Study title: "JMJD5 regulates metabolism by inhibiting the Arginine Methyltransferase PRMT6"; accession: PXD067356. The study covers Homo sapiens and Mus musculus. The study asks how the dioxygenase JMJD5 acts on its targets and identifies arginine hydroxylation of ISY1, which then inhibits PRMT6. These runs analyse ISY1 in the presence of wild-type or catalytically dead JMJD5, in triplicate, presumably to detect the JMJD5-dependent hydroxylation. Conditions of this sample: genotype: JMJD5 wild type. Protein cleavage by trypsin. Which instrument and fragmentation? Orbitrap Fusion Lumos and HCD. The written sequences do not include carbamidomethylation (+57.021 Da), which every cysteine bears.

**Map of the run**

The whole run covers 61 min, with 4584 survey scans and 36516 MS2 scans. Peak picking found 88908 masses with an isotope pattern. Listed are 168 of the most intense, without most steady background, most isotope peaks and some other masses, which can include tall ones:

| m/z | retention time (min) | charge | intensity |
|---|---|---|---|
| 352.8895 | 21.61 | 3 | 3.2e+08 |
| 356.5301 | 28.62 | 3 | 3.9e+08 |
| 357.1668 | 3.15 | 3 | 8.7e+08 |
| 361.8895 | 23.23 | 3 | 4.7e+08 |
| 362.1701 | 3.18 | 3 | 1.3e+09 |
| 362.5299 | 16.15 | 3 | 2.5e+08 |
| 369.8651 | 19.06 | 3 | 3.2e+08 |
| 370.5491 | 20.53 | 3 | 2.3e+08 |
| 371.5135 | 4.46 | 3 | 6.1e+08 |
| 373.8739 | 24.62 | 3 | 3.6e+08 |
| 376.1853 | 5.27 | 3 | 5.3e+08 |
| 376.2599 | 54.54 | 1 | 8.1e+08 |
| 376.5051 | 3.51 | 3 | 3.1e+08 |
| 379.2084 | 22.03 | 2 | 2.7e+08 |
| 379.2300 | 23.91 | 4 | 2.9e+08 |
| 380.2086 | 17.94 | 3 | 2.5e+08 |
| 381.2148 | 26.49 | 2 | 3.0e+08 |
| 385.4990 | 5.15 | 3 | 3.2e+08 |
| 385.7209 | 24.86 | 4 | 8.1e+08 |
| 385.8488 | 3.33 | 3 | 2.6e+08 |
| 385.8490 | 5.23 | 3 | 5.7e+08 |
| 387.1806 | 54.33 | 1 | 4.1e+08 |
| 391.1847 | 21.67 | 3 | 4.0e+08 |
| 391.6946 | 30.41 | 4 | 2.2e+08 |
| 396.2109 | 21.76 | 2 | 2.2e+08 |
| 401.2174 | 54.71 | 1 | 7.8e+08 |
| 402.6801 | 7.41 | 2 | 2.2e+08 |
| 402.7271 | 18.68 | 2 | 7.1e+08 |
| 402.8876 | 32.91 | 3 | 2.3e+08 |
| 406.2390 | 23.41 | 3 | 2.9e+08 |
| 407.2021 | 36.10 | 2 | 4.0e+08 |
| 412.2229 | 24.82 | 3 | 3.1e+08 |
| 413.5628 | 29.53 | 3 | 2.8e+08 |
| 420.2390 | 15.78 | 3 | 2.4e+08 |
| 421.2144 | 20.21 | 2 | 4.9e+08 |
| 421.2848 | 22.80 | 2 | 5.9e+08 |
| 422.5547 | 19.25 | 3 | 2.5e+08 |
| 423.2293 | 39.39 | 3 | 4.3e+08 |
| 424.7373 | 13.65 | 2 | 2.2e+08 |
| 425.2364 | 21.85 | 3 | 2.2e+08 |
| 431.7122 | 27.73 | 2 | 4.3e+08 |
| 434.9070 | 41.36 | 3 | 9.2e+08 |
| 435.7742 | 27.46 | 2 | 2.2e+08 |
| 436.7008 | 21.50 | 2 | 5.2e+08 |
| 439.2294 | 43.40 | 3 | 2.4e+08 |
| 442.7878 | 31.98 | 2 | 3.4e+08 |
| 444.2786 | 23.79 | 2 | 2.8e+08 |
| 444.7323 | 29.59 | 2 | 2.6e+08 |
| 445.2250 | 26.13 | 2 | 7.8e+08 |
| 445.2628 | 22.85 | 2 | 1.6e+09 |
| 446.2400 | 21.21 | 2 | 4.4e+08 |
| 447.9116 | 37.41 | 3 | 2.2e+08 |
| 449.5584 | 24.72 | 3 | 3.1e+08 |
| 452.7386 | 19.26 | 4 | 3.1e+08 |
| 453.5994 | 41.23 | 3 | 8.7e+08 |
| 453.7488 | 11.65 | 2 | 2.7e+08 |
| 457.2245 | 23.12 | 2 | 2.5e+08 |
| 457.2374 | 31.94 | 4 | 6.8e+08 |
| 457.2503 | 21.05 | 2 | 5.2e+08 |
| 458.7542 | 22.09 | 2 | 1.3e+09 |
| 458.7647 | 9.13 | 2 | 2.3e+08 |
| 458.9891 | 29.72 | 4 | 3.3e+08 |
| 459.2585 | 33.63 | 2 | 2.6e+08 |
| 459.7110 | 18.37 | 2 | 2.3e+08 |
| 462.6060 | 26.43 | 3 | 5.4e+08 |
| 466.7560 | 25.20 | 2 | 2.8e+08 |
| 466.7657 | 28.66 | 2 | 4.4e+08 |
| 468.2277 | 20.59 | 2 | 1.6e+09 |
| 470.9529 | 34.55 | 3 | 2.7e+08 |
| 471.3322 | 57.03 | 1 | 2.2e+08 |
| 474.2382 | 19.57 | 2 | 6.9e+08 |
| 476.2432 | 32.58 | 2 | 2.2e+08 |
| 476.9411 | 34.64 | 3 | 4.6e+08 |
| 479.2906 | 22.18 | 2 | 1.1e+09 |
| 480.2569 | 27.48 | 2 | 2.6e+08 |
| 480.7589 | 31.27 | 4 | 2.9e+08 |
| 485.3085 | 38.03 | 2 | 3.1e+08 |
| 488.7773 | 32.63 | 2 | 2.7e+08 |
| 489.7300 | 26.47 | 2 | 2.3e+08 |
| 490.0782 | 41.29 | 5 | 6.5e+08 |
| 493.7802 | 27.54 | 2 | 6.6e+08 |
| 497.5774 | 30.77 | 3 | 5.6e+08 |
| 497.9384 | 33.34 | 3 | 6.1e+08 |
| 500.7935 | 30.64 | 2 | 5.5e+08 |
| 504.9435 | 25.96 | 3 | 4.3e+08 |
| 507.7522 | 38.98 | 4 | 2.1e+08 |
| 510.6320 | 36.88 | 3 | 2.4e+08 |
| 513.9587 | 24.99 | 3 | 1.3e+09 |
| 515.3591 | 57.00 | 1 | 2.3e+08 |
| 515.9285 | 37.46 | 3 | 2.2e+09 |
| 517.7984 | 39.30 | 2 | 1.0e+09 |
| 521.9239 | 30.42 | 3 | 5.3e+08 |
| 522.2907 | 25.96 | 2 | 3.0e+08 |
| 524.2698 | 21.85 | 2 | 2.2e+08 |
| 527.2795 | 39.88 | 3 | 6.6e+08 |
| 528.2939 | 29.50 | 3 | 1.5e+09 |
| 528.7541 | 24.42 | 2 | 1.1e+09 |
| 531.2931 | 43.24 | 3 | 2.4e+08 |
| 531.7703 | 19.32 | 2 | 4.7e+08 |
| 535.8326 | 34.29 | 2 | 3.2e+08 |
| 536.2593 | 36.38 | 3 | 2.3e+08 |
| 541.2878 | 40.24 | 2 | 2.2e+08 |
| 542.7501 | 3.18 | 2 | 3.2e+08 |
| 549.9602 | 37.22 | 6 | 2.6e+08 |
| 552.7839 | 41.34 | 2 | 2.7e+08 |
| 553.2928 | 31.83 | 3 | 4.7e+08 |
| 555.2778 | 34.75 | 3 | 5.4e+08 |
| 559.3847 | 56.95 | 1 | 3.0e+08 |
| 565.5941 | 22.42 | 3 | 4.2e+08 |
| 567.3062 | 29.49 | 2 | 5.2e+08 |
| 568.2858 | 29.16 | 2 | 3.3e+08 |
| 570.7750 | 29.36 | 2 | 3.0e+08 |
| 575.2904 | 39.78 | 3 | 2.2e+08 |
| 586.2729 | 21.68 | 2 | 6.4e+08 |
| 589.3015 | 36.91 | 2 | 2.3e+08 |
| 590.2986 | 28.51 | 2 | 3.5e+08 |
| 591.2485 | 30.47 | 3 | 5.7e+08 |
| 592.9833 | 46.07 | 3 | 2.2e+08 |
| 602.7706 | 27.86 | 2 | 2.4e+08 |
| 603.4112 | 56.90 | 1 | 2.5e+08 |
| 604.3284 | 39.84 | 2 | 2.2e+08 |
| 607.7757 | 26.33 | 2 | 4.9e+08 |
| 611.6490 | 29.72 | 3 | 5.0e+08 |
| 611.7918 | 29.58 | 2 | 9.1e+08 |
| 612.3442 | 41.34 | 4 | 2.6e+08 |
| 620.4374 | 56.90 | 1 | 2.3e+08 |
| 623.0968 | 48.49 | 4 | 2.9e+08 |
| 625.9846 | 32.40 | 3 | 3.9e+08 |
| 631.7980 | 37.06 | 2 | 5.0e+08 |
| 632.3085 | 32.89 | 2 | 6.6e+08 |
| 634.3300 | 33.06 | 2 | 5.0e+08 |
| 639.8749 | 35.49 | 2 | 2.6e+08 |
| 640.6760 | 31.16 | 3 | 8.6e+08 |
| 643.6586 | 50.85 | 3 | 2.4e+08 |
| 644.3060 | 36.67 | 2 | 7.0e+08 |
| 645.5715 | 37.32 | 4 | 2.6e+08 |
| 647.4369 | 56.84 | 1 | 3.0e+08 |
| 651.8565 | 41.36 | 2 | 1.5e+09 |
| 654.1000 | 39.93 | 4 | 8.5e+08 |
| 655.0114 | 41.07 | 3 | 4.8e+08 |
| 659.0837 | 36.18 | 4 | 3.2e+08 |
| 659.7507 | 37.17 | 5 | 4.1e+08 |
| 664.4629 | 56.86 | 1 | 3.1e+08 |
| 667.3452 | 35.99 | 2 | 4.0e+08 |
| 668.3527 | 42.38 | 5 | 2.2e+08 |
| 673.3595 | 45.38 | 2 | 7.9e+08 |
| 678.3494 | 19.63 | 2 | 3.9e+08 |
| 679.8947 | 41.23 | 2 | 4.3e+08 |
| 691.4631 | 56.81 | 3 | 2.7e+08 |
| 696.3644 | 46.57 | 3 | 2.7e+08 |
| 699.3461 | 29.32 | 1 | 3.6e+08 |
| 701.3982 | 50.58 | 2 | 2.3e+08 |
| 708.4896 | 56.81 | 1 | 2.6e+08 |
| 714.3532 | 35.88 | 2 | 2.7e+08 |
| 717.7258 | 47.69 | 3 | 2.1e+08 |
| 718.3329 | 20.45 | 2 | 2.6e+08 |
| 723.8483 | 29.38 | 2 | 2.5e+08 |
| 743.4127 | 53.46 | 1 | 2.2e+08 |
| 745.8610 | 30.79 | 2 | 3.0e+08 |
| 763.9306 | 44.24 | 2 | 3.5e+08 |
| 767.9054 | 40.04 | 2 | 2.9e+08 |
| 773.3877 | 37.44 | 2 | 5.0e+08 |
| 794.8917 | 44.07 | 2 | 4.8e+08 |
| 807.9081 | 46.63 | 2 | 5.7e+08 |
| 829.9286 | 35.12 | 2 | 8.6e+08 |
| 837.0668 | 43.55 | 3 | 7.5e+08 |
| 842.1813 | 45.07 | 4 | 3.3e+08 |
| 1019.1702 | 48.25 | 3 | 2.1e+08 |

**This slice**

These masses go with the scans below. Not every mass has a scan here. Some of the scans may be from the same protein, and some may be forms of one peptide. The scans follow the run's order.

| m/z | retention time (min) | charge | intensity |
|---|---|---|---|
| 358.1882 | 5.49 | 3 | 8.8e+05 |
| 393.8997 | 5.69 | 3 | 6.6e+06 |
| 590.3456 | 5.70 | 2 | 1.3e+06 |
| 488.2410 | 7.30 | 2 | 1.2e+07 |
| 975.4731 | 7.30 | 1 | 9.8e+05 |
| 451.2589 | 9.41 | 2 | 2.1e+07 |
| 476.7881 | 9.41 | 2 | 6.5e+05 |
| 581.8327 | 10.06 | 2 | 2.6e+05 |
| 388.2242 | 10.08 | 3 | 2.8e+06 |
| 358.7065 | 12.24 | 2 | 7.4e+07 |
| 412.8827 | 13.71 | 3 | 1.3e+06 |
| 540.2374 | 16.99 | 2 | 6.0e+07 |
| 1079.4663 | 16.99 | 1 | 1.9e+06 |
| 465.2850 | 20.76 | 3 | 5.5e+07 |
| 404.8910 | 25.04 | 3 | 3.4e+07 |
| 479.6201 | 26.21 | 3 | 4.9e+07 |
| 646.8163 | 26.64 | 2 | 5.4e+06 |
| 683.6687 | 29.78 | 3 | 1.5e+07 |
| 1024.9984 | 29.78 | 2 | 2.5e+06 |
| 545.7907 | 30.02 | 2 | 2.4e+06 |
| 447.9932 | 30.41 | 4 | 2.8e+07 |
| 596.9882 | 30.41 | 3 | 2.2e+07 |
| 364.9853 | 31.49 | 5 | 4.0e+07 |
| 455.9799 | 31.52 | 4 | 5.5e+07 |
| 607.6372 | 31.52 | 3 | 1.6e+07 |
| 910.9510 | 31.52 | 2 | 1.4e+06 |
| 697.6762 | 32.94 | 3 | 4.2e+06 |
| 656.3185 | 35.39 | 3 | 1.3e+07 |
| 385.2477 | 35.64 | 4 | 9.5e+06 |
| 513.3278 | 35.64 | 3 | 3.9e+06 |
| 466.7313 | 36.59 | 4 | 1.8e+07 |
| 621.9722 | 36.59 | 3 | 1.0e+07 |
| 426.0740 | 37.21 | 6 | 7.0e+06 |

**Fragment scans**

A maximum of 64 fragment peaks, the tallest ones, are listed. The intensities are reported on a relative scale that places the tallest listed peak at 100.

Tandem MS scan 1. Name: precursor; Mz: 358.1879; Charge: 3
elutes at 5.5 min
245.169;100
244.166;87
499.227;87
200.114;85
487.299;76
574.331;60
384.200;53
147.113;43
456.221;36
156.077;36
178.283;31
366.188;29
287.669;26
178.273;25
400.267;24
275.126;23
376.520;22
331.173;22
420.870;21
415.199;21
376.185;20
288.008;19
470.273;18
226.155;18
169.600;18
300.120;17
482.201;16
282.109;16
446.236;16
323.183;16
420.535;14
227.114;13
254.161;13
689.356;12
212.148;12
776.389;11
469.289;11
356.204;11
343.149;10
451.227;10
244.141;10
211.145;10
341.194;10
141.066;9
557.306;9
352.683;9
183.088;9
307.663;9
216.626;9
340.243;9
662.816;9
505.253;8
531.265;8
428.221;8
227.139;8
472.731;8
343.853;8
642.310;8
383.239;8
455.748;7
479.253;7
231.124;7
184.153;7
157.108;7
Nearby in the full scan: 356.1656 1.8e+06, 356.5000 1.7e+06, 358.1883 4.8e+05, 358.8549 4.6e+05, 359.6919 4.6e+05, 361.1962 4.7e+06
Leading candidate: (+43.01)-RPSDSSRPK, 90%
Protein: SNW domain-containing protein 1 (SNW1, Q13573)
Peak identities: 244.166 [y2]; 499.227 [b4]; 200.114 [b1]; 487.299 [y4]; 574.331 [y5]; 384.200 [b3]; 147.113 [y1]; 366.188 [b3-H2O]; 287.669 [y5^2]; 400.267 [y3]; 331.173 [internal SSR]; 415.199 [b7^2]; 470.273 [y4-NH3]; 226.155 [y2-H2O]; 300.120 [internal PSD]; 482.201 [b4-NH3]; 282.109 [internal PSD-H2O]; 323.183 [internal SRP-H2O]; 254.161 [internal RP]; 689.356 [y6]; 776.389 [y7]; 469.289 [y4-H2O]; 356.204 [a3]; 244.141 [internal SR]; 341.194 [internal SRP]; 557.306 [y5-NH3]; 428.221 [y8-H2O^2]; 227.139 [y2-NH3]; 383.239 [y3-NH3]

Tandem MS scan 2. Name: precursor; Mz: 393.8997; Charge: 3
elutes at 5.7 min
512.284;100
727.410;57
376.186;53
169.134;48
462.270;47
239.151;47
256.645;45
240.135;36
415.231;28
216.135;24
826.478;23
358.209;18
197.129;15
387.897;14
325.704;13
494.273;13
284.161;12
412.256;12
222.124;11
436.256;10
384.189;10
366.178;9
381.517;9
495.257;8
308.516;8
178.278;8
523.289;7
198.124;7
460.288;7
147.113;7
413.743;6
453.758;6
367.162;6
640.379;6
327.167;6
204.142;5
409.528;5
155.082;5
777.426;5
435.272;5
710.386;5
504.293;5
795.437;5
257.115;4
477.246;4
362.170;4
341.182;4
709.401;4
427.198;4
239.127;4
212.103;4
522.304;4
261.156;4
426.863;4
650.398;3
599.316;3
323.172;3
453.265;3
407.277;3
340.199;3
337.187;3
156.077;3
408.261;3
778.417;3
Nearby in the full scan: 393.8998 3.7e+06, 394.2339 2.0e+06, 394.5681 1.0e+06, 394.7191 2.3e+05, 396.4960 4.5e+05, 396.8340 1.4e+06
Leading candidate: QKPVSKPGPNK, 99%
Protein: Leucine zipper protein 1 (LUZP1, Q86V48)
Peak identities: 512.284 [y5]; 727.410 [y7]; 169.134 [internal PV-CO]; 462.270 [y9^2]; 239.151 [b2-H2O]; 256.645 [y5^2]; 240.135 [b2-NH3]; 415.231 [y4]; 216.135 [internal SK]; 826.478 [y8]; 358.209 [y3]; 197.129 [internal PV]; 387.897 [precursor-H2O^3]; 325.704 [b6-H2O^2]; 284.161 [internal PVS]; 412.256 [internal KPVS]; 436.256 [b4-NH3]; 366.178 [internal PGPN]; 495.257 [y5-NH3]; 308.516 [y9^3]; 523.289 [b5-NH3]; 198.124 [internal SK-H2O]; 147.113 [y1]; 413.743 [y8^2]; 453.758 [y9-NH3^2]; 640.379 [y6]; 155.082 [internal PG]; 435.272 [b4-H2O]; 710.386 [y7-NH3]; 341.182 [y3-NH3]; 709.401 [y7-H2O]; 212.103 [internal PN]; 522.304 [b5-H2O]; 261.156 [y2]; 650.398 [b6-H2O]; 453.265 [y9-H2O^2]; 340.199 [y3-H2O]; 337.187 [b3-NH3]

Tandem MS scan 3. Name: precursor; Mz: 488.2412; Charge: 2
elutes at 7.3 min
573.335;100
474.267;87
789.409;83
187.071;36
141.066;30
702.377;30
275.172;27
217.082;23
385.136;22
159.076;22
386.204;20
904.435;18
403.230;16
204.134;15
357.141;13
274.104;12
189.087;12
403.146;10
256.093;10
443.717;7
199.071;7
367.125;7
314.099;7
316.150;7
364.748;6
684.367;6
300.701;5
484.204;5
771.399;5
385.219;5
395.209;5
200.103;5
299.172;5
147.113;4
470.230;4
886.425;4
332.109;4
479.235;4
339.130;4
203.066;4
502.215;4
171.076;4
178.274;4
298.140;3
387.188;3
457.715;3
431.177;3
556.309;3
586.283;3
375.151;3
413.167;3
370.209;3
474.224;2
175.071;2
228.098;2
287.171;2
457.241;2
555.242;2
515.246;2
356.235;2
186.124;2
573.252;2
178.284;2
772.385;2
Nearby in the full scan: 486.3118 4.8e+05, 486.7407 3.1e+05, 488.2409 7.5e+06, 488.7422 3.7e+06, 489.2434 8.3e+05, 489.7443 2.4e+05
Leading candidate: ADSEVAQAGK, 99%
Protein: E3 ubiquitin-protein ligase TRIM33 (TRIM33, Q9UPN9)
Peak identities: 573.335 [y6]; 474.267 [y5]; 789.409 [y8]; 187.071 [b2]; 702.377 [y7]; 275.172 [y3]; 217.082 [internal SE]; 385.136 [b4-H2O]; 159.076 [a2]; 386.204 [y4-NH3]; 904.435 [y9]; 403.230 [y4]; 204.134 [y2]; 274.104 [b3]; 189.087 [internal SE-CO]; 403.146 [b4]; 256.093 [b3-H2O]; 443.717 [y9-H2O^2]; 199.071 [internal SE-H2O]; 314.099 [internal DSE-H2O]; 316.150 [internal SEV]; 684.367 [y7-H2O]; 484.204 [b5-H2O]; 771.399 [y8-H2O]; 385.219 [y4-H2O]; 395.209 [y8^2]; 200.103 [internal AQ]; 299.172 [internal VAQ]; 147.113 [y1]; 886.425 [y9-H2O]; 332.109 [internal DSE]; 479.235 [precursor-H2O^2]; 203.066 [internal DS]; 502.215 [b5]; 298.140 [internal SEV-H2O]; 387.188 [internal SEVA]; 431.177 [internal DSEV]; 556.309 [y6-NH3]; 375.151 [a4]; 370.209 [internal VAQA]; 175.071 [internal DS-CO]; 287.171 [y6^2]; 457.241 [y5-NH3]; 555.242 [b6-H2O]; 186.124 [y2-H2O]; 573.252 [b6]; 772.385 [y8-NH3]

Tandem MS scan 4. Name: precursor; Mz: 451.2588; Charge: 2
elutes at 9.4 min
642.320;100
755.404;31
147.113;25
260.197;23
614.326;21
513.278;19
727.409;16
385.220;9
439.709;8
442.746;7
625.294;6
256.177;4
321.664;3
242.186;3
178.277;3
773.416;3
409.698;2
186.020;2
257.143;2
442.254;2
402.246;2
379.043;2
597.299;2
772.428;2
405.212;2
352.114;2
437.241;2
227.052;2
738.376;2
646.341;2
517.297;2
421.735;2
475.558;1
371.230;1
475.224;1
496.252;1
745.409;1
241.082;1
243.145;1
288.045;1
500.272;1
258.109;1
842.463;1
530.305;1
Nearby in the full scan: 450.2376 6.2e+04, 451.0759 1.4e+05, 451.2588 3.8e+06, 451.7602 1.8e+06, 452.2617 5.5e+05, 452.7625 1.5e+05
Leading candidate: RVEQEIK, 99%
Protein: E3 ubiquitin-protein ligase TRIM33 (TRIM33, Q9UPN9)
Peak identities: 642.320 [b5]; 755.404 [b6]; 147.113 [y1]; 260.197 [y2]; 614.326 [a5]; 513.278 [b4]; 727.409 [a6]; 385.220 [b3]; 442.746 [precursor-NH3^2]; 625.294 [b5-NH3]; 256.177 [b2]; 321.664 [b5^2]; 242.186 [y2-H2O]; 257.143 [b4^2]; 442.254 [precursor-H2O^2]; 738.376 [b6-NH3]; 646.341 [y5]; 517.297 [y4]; 371.230 [y3-H2O]; 496.252 [b4-NH3]; 745.409 [y6]; 500.272 [y4-NH3]; 258.109 [internal EQ]

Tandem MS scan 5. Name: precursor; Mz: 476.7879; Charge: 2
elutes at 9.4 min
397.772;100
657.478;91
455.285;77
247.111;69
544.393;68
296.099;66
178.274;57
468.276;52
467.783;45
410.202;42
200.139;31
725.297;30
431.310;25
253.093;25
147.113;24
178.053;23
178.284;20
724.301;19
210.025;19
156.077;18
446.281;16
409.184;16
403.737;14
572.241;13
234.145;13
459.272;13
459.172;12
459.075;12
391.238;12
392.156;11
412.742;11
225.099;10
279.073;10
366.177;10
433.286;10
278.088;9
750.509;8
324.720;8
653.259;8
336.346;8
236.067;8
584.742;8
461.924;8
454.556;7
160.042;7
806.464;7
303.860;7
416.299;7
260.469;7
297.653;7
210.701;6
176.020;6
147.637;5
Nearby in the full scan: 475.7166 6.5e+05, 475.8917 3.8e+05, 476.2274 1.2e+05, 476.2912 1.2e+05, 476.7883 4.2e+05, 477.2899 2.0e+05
Leading candidate: (+43.01)-DHLIRKK, 75%
Protein: E3 ubiquitin-protein ligase TRIM33 (TRIM33, Q9UPN9), if the peptide is right
Peak identities: 397.772 [y6^2]; 657.478 [y5]; 544.393 [y4]; 296.099 [b2]; 468.276 [precursor-NH3^2]; 467.783 [precursor-H2O^2]; 431.310 [y3]; 147.113 [y1]; 409.184 [b3]; 403.737 [b6^2]; 278.088 [b2-H2O]; 806.464 [b6]

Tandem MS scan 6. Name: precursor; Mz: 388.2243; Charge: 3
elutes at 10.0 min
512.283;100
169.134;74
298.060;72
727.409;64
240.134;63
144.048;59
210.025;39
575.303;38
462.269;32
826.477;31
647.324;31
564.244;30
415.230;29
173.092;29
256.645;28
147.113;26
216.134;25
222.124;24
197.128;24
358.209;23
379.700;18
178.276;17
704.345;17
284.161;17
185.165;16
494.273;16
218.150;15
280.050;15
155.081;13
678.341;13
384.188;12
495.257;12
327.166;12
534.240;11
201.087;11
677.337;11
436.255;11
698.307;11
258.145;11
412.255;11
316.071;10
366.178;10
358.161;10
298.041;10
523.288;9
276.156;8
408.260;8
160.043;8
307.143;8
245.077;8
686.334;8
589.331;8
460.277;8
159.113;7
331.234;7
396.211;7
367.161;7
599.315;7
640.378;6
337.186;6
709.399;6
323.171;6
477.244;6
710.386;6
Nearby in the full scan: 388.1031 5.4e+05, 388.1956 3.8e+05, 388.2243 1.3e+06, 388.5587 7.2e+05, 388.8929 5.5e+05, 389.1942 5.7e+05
Relative to scan 2, this peptide measures about 17.03 Da lighter. Shared peaks include scan 2's y3, y4, y5, y5^2, y6, y7, y8 and y9^2.
Leading candidate: (-17.03)-QKPVSKPGPNK, 99%
Protein: Leucine zipper protein 1 (LUZP1, Q86V48)
Peak identities: 512.283 [y5]; 727.409 [y7]; 240.134 [b2]; 462.269 [y9^2]; 826.477 [y8]; 415.230 [y4]; 256.645 [y5^2]; 147.113 [y1]; 222.124 [b2-H2O]; 358.209 [y3]; 284.161 [internal PVS]; 495.257 [y5-NH3]; 436.255 [b4]; 412.255 [internal KPVS]; 366.178 [internal PGPN]; 523.288 [b5]; 408.260 [a4]; 640.378 [y6]; 337.186 [b3]; 709.399 [y7-H2O]; 710.386 [y7-NH3]

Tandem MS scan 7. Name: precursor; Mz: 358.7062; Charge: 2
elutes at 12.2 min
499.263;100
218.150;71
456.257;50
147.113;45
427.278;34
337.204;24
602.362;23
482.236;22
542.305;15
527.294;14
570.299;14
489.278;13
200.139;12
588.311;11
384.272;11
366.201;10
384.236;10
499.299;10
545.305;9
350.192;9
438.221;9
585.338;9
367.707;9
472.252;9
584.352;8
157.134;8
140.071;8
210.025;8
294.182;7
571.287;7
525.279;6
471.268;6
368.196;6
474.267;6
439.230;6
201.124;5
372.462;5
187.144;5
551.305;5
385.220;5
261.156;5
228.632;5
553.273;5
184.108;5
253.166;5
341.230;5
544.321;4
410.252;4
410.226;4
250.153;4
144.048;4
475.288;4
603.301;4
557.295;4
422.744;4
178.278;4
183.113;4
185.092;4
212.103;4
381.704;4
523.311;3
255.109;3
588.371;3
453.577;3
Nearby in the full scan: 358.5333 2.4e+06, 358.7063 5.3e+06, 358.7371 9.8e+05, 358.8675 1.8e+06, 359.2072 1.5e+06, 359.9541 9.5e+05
Leading candidate: KAGAGNAK, 45%
Protein: Isoform Beta of Metabotropic glutamate receptor 1 (GRM1, Q13255-2) (or a close relative), if the peptide is right
Peak identities: 499.263 [b6]; 218.150 [y2]; 147.113 [y1]; 482.236 [b6-NH3]; 542.305 [a7]; 570.299 [b7]; 200.139 [b2]; 588.311 [y7]; 350.192 [precursor-NH3^2]; 571.287 [y7-NH3]; 471.268 [a6]; 368.196 [b5-NH3]; 201.124 [y2-NH3]; 385.220 [b5]; 553.273 [b7-NH3]; 184.108 [b5-H2O^2]; 183.113 [b2-NH3]

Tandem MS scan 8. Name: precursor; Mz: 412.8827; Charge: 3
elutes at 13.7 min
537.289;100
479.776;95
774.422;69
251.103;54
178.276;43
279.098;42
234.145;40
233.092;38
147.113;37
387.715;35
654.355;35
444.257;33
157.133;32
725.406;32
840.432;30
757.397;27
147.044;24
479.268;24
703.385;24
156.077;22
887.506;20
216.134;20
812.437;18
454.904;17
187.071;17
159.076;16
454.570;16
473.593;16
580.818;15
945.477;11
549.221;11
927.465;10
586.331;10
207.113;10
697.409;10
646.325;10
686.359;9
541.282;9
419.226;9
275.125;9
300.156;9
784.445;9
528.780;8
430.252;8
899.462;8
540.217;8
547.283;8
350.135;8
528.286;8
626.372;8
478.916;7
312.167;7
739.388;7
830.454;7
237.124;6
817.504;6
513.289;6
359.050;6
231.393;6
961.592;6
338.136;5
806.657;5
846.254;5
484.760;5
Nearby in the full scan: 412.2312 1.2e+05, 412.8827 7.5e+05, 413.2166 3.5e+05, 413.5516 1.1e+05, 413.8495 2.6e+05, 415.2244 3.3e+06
Leading candidate: YDAIARQGQSK, 99%
Protein: SNW domain-containing protein 1 (SNW1, Q13573)
Peak identities: 537.289 [y10^2]; 479.776 [y9^2]; 774.422 [y7]; 251.103 [a2]; 279.098 [b2]; 234.145 [y2]; 147.113 [y1]; 387.715 [y7^2]; 444.257 [y8^2]; 757.397 [y7-NH3]; 703.385 [y6]; 887.506 [y8]; 216.134 [y2-H2O]; 187.071 [internal DA]; 159.076 [internal DA-CO]; 686.359 [y6-NH3]; 419.226 [y4]; 300.156 [internal DAI]; 528.780 [y10-NH3^2]; 547.283 [y5]; 350.135 [b3]; 528.286 [y10-H2O^2]

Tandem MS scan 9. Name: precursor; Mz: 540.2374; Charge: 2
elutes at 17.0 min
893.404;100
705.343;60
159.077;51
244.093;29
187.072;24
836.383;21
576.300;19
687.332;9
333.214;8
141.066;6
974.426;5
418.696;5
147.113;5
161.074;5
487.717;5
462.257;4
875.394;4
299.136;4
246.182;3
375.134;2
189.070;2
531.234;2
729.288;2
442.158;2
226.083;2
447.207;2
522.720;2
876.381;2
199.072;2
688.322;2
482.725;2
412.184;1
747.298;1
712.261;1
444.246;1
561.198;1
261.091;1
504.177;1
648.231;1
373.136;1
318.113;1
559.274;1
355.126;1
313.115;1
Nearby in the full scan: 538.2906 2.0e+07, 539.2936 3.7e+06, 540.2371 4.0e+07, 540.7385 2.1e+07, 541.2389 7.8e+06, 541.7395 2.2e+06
Leading candidate: DAGMENESVK, 99%
Protein: Leucine zipper protein 1 (LUZP1, Q86V48)
Peak identities: 893.404 [y8]; 705.343 [y6]; 159.077 [a2]; 244.093 [b3]; 187.072 [b2]; 836.383 [y7]; 576.300 [y5]; 687.332 [y6-H2O]; 333.214 [y3]; 418.696 [y7^2]; 147.113 [y1]; 161.074 [internal GM-CO]; 462.257 [y4]; 875.394 [y8-H2O]; 246.182 [y2]; 375.134 [b4]; 189.070 [internal GM]; 531.234 [precursor-H2O^2]; 226.083 [b3-H2O]; 447.207 [y8^2]; 876.381 [y8-NH3]; 688.322 [y6-NH3]; 482.725 [y9^2]; 444.246 [y4-H2O]; 261.091 [internal ME]; 504.177 [b5]; 373.136 [internal ENE]; 318.113 [internal GME]; 559.274 [y5-NH3]; 355.126 [internal ENE-H2O]

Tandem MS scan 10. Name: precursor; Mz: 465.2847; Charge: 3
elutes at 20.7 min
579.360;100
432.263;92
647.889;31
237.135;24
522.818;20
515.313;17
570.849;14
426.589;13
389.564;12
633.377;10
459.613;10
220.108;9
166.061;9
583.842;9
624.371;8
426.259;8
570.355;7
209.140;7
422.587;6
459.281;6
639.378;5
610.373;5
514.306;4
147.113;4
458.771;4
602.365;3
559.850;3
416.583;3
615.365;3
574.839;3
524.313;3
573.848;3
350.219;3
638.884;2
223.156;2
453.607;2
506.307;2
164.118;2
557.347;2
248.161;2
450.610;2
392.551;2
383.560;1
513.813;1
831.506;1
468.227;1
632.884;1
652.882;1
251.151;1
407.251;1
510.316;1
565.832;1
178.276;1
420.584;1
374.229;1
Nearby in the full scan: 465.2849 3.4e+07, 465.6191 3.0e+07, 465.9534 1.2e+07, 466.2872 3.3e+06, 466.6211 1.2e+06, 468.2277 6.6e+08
Leading candidate: VHIGRLTRNVTK, 99%
Protein: RNA-binding protein with serine-rich domain 1 (RNPS1, Q15287)
Peak identities: 579.360 [y10^2]; 432.263 [y11^3]; 647.889 [y11^2]; 237.135 [b2]; 522.818 [y9^2]; 515.313 [b9-H2O^2]; 570.849 [y10-NH3^2]; 459.613 [precursor-NH3^3]; 624.371 [b11^2]; 570.355 [y10-H2O^2]; 209.140 [a2]; 459.281 [precursor-H2O^3]; 639.378 [y11-NH3^2]; 514.306 [y9-NH3^2]; 147.113 [y1]; 615.365 [b11-H2O^2]; 524.313 [b9^2]; 573.848 [b10^2]; 350.219 [b3]; 638.884 [y11-H2O^2]; 223.156 [internal HI-CO]; 248.161 [y2]; 513.813 [y9-H2O^2]; 831.506 [y7]; 251.151 [internal HI]; 407.251 [y7-H2O^2]

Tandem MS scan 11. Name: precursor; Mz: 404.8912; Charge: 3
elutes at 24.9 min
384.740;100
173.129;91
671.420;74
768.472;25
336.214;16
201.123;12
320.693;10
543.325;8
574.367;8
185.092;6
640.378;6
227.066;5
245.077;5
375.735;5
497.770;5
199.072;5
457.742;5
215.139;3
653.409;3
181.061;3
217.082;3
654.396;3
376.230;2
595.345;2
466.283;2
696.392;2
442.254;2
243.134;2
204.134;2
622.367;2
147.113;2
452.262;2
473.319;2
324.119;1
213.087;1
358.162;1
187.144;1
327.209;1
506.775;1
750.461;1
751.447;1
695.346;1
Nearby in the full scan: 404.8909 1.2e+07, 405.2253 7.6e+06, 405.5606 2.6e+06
Leading candidate: SLEDPPTRIGK, 99%
Protein: Leucine zipper protein 1 (LUZP1, Q86V48)
Peak identities: 384.740 [y7^2]; 173.129 [a2]; 671.420 [y6]; 768.472 [y7]; 336.214 [y6^2]; 201.123 [b2]; 574.367 [y5]; 185.092 [internal DP-CO]; 227.066 [internal ED-H2O]; 245.077 [internal ED]; 375.735 [y7-H2O^2]; 497.770 [y9-H2O^2]; 215.139 [internal LE-CO]; 653.409 [y6-H2O]; 217.082 [internal ED-CO]; 654.396 [y6-NH3]; 376.230 [y7-NH3^2]; 442.254 [y8^2]; 243.134 [internal LE]; 204.134 [y2]; 622.367 [internal PPTRIG]; 147.113 [y1]; 452.262 [internal PPTR]; 473.319 [y4]; 213.087 [internal DP]; 358.162 [internal LED]; 327.209 [y6-H2O^2]; 506.775 [y9^2]; 750.461 [y7-H2O]; 751.447 [y7-NH3]

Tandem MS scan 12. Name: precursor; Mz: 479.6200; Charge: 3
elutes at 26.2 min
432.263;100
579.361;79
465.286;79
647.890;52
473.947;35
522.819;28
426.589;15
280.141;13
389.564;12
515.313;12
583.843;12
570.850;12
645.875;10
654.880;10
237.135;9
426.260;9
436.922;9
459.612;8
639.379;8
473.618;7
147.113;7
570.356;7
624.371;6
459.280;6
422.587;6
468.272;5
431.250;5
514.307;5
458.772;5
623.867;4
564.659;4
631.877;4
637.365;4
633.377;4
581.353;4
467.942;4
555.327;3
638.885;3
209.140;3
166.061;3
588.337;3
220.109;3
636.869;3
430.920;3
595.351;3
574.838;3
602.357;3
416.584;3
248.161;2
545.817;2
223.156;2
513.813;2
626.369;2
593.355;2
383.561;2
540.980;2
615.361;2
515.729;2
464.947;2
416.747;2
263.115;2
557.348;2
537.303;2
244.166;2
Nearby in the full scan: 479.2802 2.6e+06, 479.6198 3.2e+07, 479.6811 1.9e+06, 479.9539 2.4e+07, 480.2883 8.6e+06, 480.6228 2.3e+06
Against scan 10, the neutral mass is about 43.01 Da heavier. The peaks in common include that scan's y1, y2, y9^2, y10^2, y11^2 and y11^3. Shifted by that mass, divided by the ion's charge: that scan's b2 to 280.141, b9^2 to 545.817, b10^2 to 595.351, b11^2 to 645.875.
Leading candidate: (+43.01)-VHIGRLTRNVTK, 85%
Protein: RNA-binding protein with serine-rich domain 1 (RNPS1, Q15287)
Peak identities: 432.263 [y11^3]; 579.361 [y10^2]; 647.890 [y11^2]; 473.947 [precursor-NH3^3]; 522.819 [y9^2]; 280.141 [b2]; 570.850 [y10-NH3^2]; 645.875 [b11^2]; 639.379 [y11-NH3^2]; 473.618 [precursor-H2O^3]; 147.113 [y1]; 570.356 [y10-H2O^2]; 514.307 [y9-NH3^2]; 637.365 [b11-NH3^2]; 638.885 [y11-H2O^2]; 588.337 [b5-H2O]; 636.869 [b11-H2O^2]; 595.351 [b10^2]; 248.161 [y2]; 545.817 [b9^2]; 513.813 [y9-H2O^2]; 537.303 [b9-NH3^2]

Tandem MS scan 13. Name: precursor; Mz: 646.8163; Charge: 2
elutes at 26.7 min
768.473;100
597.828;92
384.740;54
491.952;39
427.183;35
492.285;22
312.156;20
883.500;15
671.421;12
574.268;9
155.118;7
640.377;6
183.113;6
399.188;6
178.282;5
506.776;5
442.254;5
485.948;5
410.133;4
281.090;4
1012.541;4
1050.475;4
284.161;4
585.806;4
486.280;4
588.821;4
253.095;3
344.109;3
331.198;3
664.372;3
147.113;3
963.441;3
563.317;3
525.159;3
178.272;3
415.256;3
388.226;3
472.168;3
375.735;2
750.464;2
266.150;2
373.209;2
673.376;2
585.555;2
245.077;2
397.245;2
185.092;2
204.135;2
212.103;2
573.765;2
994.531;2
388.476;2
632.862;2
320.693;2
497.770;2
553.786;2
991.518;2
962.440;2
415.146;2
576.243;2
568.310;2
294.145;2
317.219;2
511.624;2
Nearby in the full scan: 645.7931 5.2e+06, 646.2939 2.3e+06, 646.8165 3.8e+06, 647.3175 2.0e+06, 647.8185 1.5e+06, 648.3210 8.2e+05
Against scan 11, the neutral mass is about 79.97 Da heavier. Recurring here: that scan's y1, y2, y6, y7, y7^2, y8^2 and y9^2. Moved by the same mass: scan 11's b2 to 281.090.
Leading candidate: S(+79.97)LEDPPTRIGK, 99%
Protein: Leucine zipper protein 1 (LUZP1, Q86V48)
Peak identities: 768.473 [y7]; 597.828 [precursor-H3PO4^2]; 384.740 [y7^2]; 427.183 [b4-H3PO4]; 312.156 [b3-H3PO4]; 883.500 [y8]; 671.421 [y6]; 183.113 [b2-H3PO4]; 506.776 [y9^2]; 442.254 [y8^2]; 410.133 [b3]; 281.090 [b2]; 1012.541 [y9]; 253.095 [a2]; 147.113 [y1]; 563.317 [y10^2]; 525.159 [b4]; 375.735 [y7-H2O^2]; 750.464 [y7-H2O]; 245.077 [internal ED]; 204.135 [y2]; 573.765 [b10^2]; 994.531 [y9-H2O]; 497.770 [y9-H2O^2]; 991.518 [b9-H3PO4]; 317.219 [y3]

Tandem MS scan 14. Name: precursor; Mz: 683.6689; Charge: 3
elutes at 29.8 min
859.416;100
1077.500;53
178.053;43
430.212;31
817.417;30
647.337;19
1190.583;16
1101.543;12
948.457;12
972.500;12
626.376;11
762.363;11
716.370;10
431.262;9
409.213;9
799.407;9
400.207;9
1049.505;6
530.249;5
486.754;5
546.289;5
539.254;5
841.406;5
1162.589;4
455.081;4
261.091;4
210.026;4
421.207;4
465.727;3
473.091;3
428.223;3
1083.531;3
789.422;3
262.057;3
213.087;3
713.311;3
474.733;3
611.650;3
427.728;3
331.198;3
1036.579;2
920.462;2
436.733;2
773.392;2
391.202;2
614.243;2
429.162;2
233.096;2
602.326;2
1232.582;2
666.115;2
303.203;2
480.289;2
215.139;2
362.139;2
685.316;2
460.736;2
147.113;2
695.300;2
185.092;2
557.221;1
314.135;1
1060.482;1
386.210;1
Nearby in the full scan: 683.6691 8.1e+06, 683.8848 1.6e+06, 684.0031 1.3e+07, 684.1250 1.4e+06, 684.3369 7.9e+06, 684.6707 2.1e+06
Leading candidate: SVRASTNTMELPDTN(+0.98)GAGVK, 99%
Protein: Leucine zipper protein 1 (LUZP1, Q86V48)
Peak identities: 859.416 [y9]; 1077.500 [b10]; 430.212 [y9^2]; 817.417 [b8]; 647.337 [y7]; 1190.583 [b11]; 1101.543 [y11]; 948.457 [b9]; 972.500 [y10]; 762.363 [y8]; 716.370 [b7]; 431.262 [y5]; 409.213 [b8^2]; 799.407 [b8-H2O]; 400.207 [b8-H2O^2]; 1049.505 [a10]; 530.249 [b10-H2O^2]; 486.754 [y10^2]; 546.289 [y6]; 539.254 [b10^2]; 841.406 [y9-H2O]; 1162.589 [a11]; 261.091 [internal ME]; 421.207 [y9-H2O^2]; 465.727 [b9-H2O^2]; 1083.531 [y11-H2O]; 789.422 [a8]; 213.087 [internal PD]; 474.733 [b9^2]; 920.462 [a9]; 429.162 [internal PDTN(+0.98)]; 233.096 [internal TM]; 602.326 [b6]; 1232.582 [y12]; 303.203 [y3]; 362.139 [internal TME]; 147.113 [y1]; 185.092 [internal PD-CO]; 557.221 [internal PDTN(+0.98)GA]; 314.135 [internal PDT]; 1060.482 [b10-NH3]

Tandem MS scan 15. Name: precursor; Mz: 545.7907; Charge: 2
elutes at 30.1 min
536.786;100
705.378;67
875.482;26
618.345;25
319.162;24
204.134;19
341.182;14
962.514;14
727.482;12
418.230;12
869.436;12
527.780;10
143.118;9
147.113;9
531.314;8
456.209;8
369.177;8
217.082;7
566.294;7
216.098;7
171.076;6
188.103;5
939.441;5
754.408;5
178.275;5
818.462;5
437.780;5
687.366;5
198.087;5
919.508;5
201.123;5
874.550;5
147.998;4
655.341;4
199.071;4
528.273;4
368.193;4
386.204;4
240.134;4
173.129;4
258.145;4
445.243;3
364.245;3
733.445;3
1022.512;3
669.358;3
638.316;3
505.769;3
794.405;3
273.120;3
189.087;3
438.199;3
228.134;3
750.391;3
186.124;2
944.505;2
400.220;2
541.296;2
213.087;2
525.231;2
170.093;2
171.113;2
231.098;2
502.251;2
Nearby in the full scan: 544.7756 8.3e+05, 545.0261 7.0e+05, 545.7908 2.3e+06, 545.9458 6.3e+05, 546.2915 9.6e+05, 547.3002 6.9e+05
Leading candidate: QSGLSSLVN(+0.98)GK, 99%
Protein: E3 ubiquitin-protein ligase TRIM33 (TRIM33, Q9UPN9)
Peak identities: 536.786 [precursor-H2O^2]; 705.378 [y7]; 875.482 [y9]; 618.345 [y6]; 319.162 [y3]; 204.134 [y2]; 962.514 [y10]; 418.230 [y4]; 869.436 [b9-H2O]; 143.118 [internal GL-CO]; 147.113 [y1]; 531.314 [y5]; 456.209 [b5-NH3]; 369.177 [b4-NH3]; 216.098 [b2]; 188.103 [a2]; 754.408 [b8-H2O]; 818.462 [y8]; 687.366 [y7-H2O]; 198.087 [b2-H2O]; 201.123 [internal LS]; 655.341 [b7-H2O]; 199.071 [b2-NH3]; 368.193 [b4-H2O]; 386.204 [b4]; 240.134 [internal SGL-H2O]; 173.129 [internal LS-CO]; 258.145 [internal SGL]; 273.120 [b3]; 186.124 [y2-H2O]; 944.505 [y10-H2O]; 400.220 [y4-H2O]; 171.113 [internal GL]

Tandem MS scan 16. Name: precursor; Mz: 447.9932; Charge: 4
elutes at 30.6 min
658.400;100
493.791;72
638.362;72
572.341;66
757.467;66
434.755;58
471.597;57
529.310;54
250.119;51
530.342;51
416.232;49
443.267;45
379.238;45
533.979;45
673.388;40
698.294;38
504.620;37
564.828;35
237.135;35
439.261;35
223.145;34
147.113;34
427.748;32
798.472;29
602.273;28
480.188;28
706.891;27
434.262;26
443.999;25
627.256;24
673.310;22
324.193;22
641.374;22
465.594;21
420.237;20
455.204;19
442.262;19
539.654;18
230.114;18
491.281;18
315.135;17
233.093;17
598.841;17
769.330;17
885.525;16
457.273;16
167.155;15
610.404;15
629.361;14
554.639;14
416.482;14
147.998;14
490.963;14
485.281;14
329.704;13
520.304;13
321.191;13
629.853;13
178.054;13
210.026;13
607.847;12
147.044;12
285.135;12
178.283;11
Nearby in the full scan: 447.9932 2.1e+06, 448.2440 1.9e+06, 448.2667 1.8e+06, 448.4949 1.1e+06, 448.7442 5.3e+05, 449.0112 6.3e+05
Leading candidate: NYVHFAATQVQNRIK, 99%
Protein: E3 ubiquitin-protein ligase TRIM33 (TRIM33, Q9UPN9)
Peak identities: 658.400 [y5]; 493.791 [y8^2]; 638.362 [y11^2]; 757.467 [y6]; 434.755 [y7-NH3^2]; 471.597 [y12^3]; 529.310 [y9^2]; 250.119 [a2]; 530.342 [y4]; 443.267 [y7^2]; 379.238 [y6^2]; 504.620 [y13^3]; 564.828 [y10^2]; 237.135 [internal VH]; 147.113 [y1]; 706.891 [y12^2]; 641.374 [y5-NH3]; 230.114 [internal TQ]; 885.525 [y7]; 629.361 [y11-H2O^2]; 485.281 [y8-NH3^2]; 329.704 [y5^2]; 520.304 [y9-H2O^2]; 321.191 [y5-NH3^2]; 629.853 [y11-NH3^2]; 285.135 [internal HF]

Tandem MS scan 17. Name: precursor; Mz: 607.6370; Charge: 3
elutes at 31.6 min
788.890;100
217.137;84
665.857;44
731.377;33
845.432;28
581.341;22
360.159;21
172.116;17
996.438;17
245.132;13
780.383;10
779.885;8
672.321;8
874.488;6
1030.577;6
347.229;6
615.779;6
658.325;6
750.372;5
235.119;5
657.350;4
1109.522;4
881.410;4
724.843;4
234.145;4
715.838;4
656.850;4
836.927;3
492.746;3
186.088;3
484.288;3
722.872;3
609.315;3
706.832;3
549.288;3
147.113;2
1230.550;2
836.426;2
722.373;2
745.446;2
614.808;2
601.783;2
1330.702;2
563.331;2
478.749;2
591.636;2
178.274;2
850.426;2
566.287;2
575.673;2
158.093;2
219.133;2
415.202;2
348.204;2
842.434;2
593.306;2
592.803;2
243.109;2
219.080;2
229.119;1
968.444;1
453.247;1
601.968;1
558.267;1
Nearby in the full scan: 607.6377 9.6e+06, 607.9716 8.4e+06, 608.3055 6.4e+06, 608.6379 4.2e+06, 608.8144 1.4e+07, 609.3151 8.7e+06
Leading candidate: MIDMPVERMHPHLSK, 99%
Protein: RNA-binding protein with serine-rich domain 1 (RNPS1, Q15287)
Peak identities: 788.890 [y13^2]; 217.137 [a2]; 665.857 [y11^2]; 731.377 [y12^2]; 845.432 [y14^2]; 581.341 [y5]; 360.159 [b3]; 245.132 [b2]; 780.383 [y13-NH3^2]; 779.885 [y13-H2O^2]; 347.229 [y3]; 750.372 [internal PVERMH]; 235.119 [internal HP]; 657.350 [y11-NH3^2]; 234.145 [y2]; 656.850 [y11-H2O^2]; 836.927 [y14-NH3^2]; 484.288 [y4]; 722.872 [y12-H2O^2 iso1]; 147.113 [y1]; 836.426 [y14-H2O^2]; 722.373 [y12-H2O^2]; 1330.702 [y11]; 563.331 [y5-H2O]; 348.204 [internal PHL]; 229.119 [internal ID]; 601.968 [precursor-NH3^3]
Likely interfering peptide: NAGVEGSLIVEK (2+), giving 186.088 [b2]; 243.109 [b3]; 745.446 [y7]; 874.488 [y8]; 1030.577 [y10]

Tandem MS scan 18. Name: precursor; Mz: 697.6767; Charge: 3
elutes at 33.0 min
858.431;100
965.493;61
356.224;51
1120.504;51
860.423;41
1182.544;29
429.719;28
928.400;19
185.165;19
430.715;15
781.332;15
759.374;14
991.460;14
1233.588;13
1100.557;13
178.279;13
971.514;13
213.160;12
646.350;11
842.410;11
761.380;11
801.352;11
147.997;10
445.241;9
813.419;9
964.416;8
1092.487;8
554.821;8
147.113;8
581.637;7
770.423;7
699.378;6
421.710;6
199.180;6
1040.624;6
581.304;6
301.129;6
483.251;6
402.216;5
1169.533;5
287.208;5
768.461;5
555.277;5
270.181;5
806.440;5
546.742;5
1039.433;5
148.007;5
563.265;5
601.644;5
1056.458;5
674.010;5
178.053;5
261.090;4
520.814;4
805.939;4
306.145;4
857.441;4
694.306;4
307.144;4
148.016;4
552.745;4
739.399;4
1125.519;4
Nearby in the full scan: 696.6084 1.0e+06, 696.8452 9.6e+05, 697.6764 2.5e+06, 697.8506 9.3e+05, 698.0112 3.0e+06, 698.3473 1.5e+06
Leading candidate: unknown

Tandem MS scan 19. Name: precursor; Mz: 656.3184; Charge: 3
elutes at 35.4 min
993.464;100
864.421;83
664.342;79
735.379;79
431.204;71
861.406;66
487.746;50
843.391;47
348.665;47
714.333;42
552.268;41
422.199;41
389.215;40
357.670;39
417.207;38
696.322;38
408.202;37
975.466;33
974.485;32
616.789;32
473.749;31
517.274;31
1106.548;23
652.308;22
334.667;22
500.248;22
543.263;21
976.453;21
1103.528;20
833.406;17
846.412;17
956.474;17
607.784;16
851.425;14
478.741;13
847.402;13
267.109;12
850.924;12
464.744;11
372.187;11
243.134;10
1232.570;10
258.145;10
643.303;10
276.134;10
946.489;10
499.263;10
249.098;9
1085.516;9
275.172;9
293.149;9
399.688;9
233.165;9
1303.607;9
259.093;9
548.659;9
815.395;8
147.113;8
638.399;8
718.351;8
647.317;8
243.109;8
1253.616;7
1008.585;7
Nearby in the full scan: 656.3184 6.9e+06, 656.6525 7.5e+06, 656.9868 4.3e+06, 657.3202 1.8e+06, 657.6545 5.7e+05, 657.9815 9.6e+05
Leading candidate: EHRYQFIEEAFQNQK, 50% / EHRYQFLEEAFQNQK, 50%
Protein: E3 ubiquitin-protein ligase TRIM33 (TRIM33, Q9UPN9) (or a close relative)
Peak identities for the leading candidate: 993.464 [y8]; 864.421 [y7]; 664.342 [y5]; 735.379 [y6]; 431.204 [b6^2]; 861.406 [b6]; 487.746 [b7^2]; 843.391 [b6-H2O]; 348.665 [b5-H2O^2]; 714.333 [b5]; 552.268 [b8^2]; 422.199 [b6-H2O^2]; 389.215 [y3]; 357.670 [b5^2]; 696.322 [b5-H2O]; 974.485 [b7]; 616.789 [b9^2]; 517.274 [y4]; 1106.548 [y9]; 652.308 [b10^2]; 500.248 [y4-NH3]; 543.263 [b8-H2O^2]; 1103.528 [b8]; 833.406 [a6]; 846.412 [y7-H2O]; 956.474 [b7-H2O]; 607.784 [b9-H2O^2]; 851.425 [y13^2 iso1]; 478.741 [b7-H2O^2]; 847.402 [y7-NH3]; 267.109 [b2]; 850.924 [y13^2]; 372.187 [y3-NH3]; 243.134 [internal IE]; 1232.570 [b9]; 258.145 [y2-NH3]; 643.303 [b10-H2O^2]; 276.134 [internal QF]; 946.489 [a7]; 499.263 [y4-H2O]; 249.098 [b2-H2O]; 1085.516 [b8-H2O]; 275.172 [y2]; 1303.607 [b10]; 259.093 [internal EE]; 147.113 [y1]; 718.351 [y6-NH3]; 647.317 [y5-NH3]; 243.109 [internal QN]; 1253.616 [y10]

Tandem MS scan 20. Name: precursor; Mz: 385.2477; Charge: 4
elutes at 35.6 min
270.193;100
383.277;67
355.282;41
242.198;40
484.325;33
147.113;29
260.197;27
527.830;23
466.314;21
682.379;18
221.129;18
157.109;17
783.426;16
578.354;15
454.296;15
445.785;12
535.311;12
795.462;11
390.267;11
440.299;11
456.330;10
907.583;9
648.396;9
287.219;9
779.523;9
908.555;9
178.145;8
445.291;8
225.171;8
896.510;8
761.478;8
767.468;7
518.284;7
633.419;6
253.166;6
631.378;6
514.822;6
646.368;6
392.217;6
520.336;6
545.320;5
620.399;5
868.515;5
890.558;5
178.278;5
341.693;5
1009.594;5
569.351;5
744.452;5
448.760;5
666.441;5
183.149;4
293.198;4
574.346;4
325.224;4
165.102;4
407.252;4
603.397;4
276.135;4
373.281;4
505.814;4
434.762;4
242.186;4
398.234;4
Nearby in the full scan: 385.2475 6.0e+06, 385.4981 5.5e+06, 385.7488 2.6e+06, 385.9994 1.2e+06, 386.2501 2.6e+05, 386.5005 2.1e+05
Leading candidate: RLITFQLRHILK, 99%
Protein: E3 ubiquitin-protein ligase TRIM33 (TRIM33, Q9UPN9)
Peak identities: 270.193 [b2]; 383.277 [b3]; 355.282 [a3]; 242.198 [a2]; 484.325 [b4]; 147.113 [y1]; 260.197 [y2]; 527.830 [y8^2]; 466.314 [b4-H2O]; 578.354 [y9^2]; 454.296 [y7^2]; 445.785 [y7-NH3^2]; 535.311 [internal QLRH]; 390.267 [y6^2]; 456.330 [a4]; 907.583 [y7]; 779.523 [y6]; 253.166 [b2-NH3]; 631.378 [b10-NH3^2]; 514.822 [b8^2]; 520.336 [internal LRHI]; 545.320 [internal FQLR]; 890.558 [y7-NH3]; 569.351 [y9-H2O^2]; 666.441 [y5]; 574.346 [b9-H2O^2]; 407.252 [internal LRH]; 276.135 [internal FQ]; 373.281 [y3]; 505.814 [b8-H2O^2]; 242.186 [y2-H2O]

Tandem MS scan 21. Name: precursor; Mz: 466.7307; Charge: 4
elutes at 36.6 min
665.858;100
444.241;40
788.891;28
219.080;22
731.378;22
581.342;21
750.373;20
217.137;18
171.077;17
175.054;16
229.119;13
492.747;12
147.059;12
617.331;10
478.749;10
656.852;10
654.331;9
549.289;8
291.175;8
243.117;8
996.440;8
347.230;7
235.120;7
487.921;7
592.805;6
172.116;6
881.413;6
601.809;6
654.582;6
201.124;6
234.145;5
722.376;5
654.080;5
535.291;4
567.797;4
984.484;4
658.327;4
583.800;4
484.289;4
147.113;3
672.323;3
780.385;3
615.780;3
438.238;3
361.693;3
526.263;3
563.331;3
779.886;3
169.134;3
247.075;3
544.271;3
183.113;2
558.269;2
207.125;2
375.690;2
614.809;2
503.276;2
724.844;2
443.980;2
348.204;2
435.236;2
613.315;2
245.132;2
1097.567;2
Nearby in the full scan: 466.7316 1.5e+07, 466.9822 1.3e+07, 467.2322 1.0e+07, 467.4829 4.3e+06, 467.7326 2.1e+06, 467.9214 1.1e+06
Against scan 17, this peptide measures about 43.00 Da heavier. Shared peaks include scan 17's y1, y2, y3, y4, y5, y11^2, y12^2 and y13^2.
Leading candidate: (+43.01)-MIDMPVERMHPHLSK, 90%
Protein: RNA-binding protein with serine-rich domain 1 (RNPS1, Q15287)
Peak identities: 665.858 [y11^2]; 444.241 [y11^3]; 788.891 [y13^2]; 219.080 [internal DM-CO]; 731.378 [y12^2]; 581.342 [y5]; 750.373 [internal PVERMH]; 175.054 [b1]; 229.119 [internal ID]; 147.059 [a1]; 617.331 [y10^2]; 656.852 [y11-H2O^2]; 291.175 [y5^2]; 347.230 [y3]; 235.120 [internal HP]; 487.921 [y12^3]; 201.124 [internal LS]; 234.145 [y2]; 722.376 [y12-H2O^2]; 567.797 [y9^2]; 484.289 [y4]; 147.113 [y1]; 780.385 [y13-NH3^2]; 526.263 [y13^3]; 563.331 [y5-H2O]; 779.886 [y13-H2O^2]; 247.075 [internal DM]; 183.113 [internal LS-H2O]; 207.125 [internal HP-CO]; 503.276 [y8^2]; 348.204 [internal PHL]; 435.236 [internal PHLS]; 613.315 [internal PVERM]

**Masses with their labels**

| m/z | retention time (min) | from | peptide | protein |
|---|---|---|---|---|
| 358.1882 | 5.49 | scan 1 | (+43.01)-RPSDSSRPK | SNW1 |
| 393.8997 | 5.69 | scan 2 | QKPVSKPGPNK | LUZP1 |
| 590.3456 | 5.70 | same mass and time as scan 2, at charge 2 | QKPVSKPGPNK | LUZP1 |
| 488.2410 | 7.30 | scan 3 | ADSEVAQAGK | TRIM33 |
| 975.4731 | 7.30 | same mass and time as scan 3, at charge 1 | ADSEVAQAGK | TRIM33 |
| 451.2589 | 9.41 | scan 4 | RVEQEIK | TRIM33 |
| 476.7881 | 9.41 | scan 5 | (+43.01)-DHLIRKK (uncertain) | TRIM33, if the peptide is right |
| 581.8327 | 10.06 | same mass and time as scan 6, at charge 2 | (-17.03)-QKPVSKPGPNK | LUZP1 |
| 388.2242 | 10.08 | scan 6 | (-17.03)-QKPVSKPGPNK | LUZP1 |
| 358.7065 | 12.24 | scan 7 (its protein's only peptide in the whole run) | KAGAGNAK (only a guess) | GRM1 (or a close relative), if the peptide is right (rests on one peptide) |
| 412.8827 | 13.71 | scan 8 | YDAIARQGQSK | SNW1 |
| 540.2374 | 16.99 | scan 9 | DAGMENESVK | LUZP1 |
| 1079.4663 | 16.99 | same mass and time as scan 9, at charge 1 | DAGMENESVK | LUZP1 |
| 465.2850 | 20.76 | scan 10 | VHIGRLTRNVTK | RNPS1 |
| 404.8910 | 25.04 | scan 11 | SLEDPPTRIGK | LUZP1 |
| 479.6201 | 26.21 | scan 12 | (+43.01)-VHIGRLTRNVTK | RNPS1 |
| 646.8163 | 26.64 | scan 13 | S(+79.97)LEDPPTRIGK | LUZP1 |
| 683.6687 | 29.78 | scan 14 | SVRASTNTMELPDTN(+0.98)GAGVK | LUZP1 |
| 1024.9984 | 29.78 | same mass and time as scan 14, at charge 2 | SVRASTNTMELPDTN(+0.98)GAGVK | LUZP1 |
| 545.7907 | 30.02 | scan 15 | QSGLSSLVN(+0.98)GK | TRIM33 |
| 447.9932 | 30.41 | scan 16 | NYVHFAATQVQNRIK | TRIM33 |
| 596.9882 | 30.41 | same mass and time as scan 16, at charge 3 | NYVHFAATQVQNRIK | TRIM33 |
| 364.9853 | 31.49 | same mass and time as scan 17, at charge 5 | MIDMPVERMHPHLSK | RNPS1 |
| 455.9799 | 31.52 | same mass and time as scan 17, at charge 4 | MIDMPVERMHPHLSK | RNPS1 |
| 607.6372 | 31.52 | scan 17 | MIDMPVERMHPHLSK | RNPS1 |
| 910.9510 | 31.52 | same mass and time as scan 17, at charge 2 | MIDMPVERMHPHLSK | RNPS1 |
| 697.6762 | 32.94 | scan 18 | unlabelled | - |
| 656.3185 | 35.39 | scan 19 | EHRYQFIEEAFQNQK (I or L uncertain) | TRIM33 (or a close relative) |
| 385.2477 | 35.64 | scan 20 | RLITFQLRHILK | TRIM33 |
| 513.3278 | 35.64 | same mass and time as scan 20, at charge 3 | RLITFQLRHILK | TRIM33 |
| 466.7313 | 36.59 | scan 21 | (+43.01)-MIDMPVERMHPHLSK | RNPS1 |
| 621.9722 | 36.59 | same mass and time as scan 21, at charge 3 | (+43.01)-MIDMPVERMHPHLSK | RNPS1 |
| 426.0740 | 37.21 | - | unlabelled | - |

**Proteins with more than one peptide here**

- Scans 1 and 8: 2 peptides of SNW domain-containing protein 1 (SNW1, Q13573). These scans cover residues 98-108 and 516-524 of its 536 residues.
- Scans 2, 6, 9, 11, 13 and 14: 4 peptides of Leucine zipper protein 1 (LUZP1, Q86V48). These scans cover residues 710-739, 781-791 and 932-942 of its 1076 residues.
- Scans 3, 4, 15, 16, 19 and 20: 6 peptides of E3 ubiquitin-protein ligase TRIM33 (TRIM33, Q9UPN9). These scans cover residues 306-320, 335-349, 357-363, 433-444, 851-861 and 1058-1067 of its 1127 residues. 1 of the peptides could also come from a close relative. Scan 5 may belong here too.
- Scans 10, 12, 17 and 21: 2 peptides of RNA-binding protein with serine-rich domain 1 (RNPS1, Q15287). These scans cover residues 163-174 and 189-203 of its 305 residues.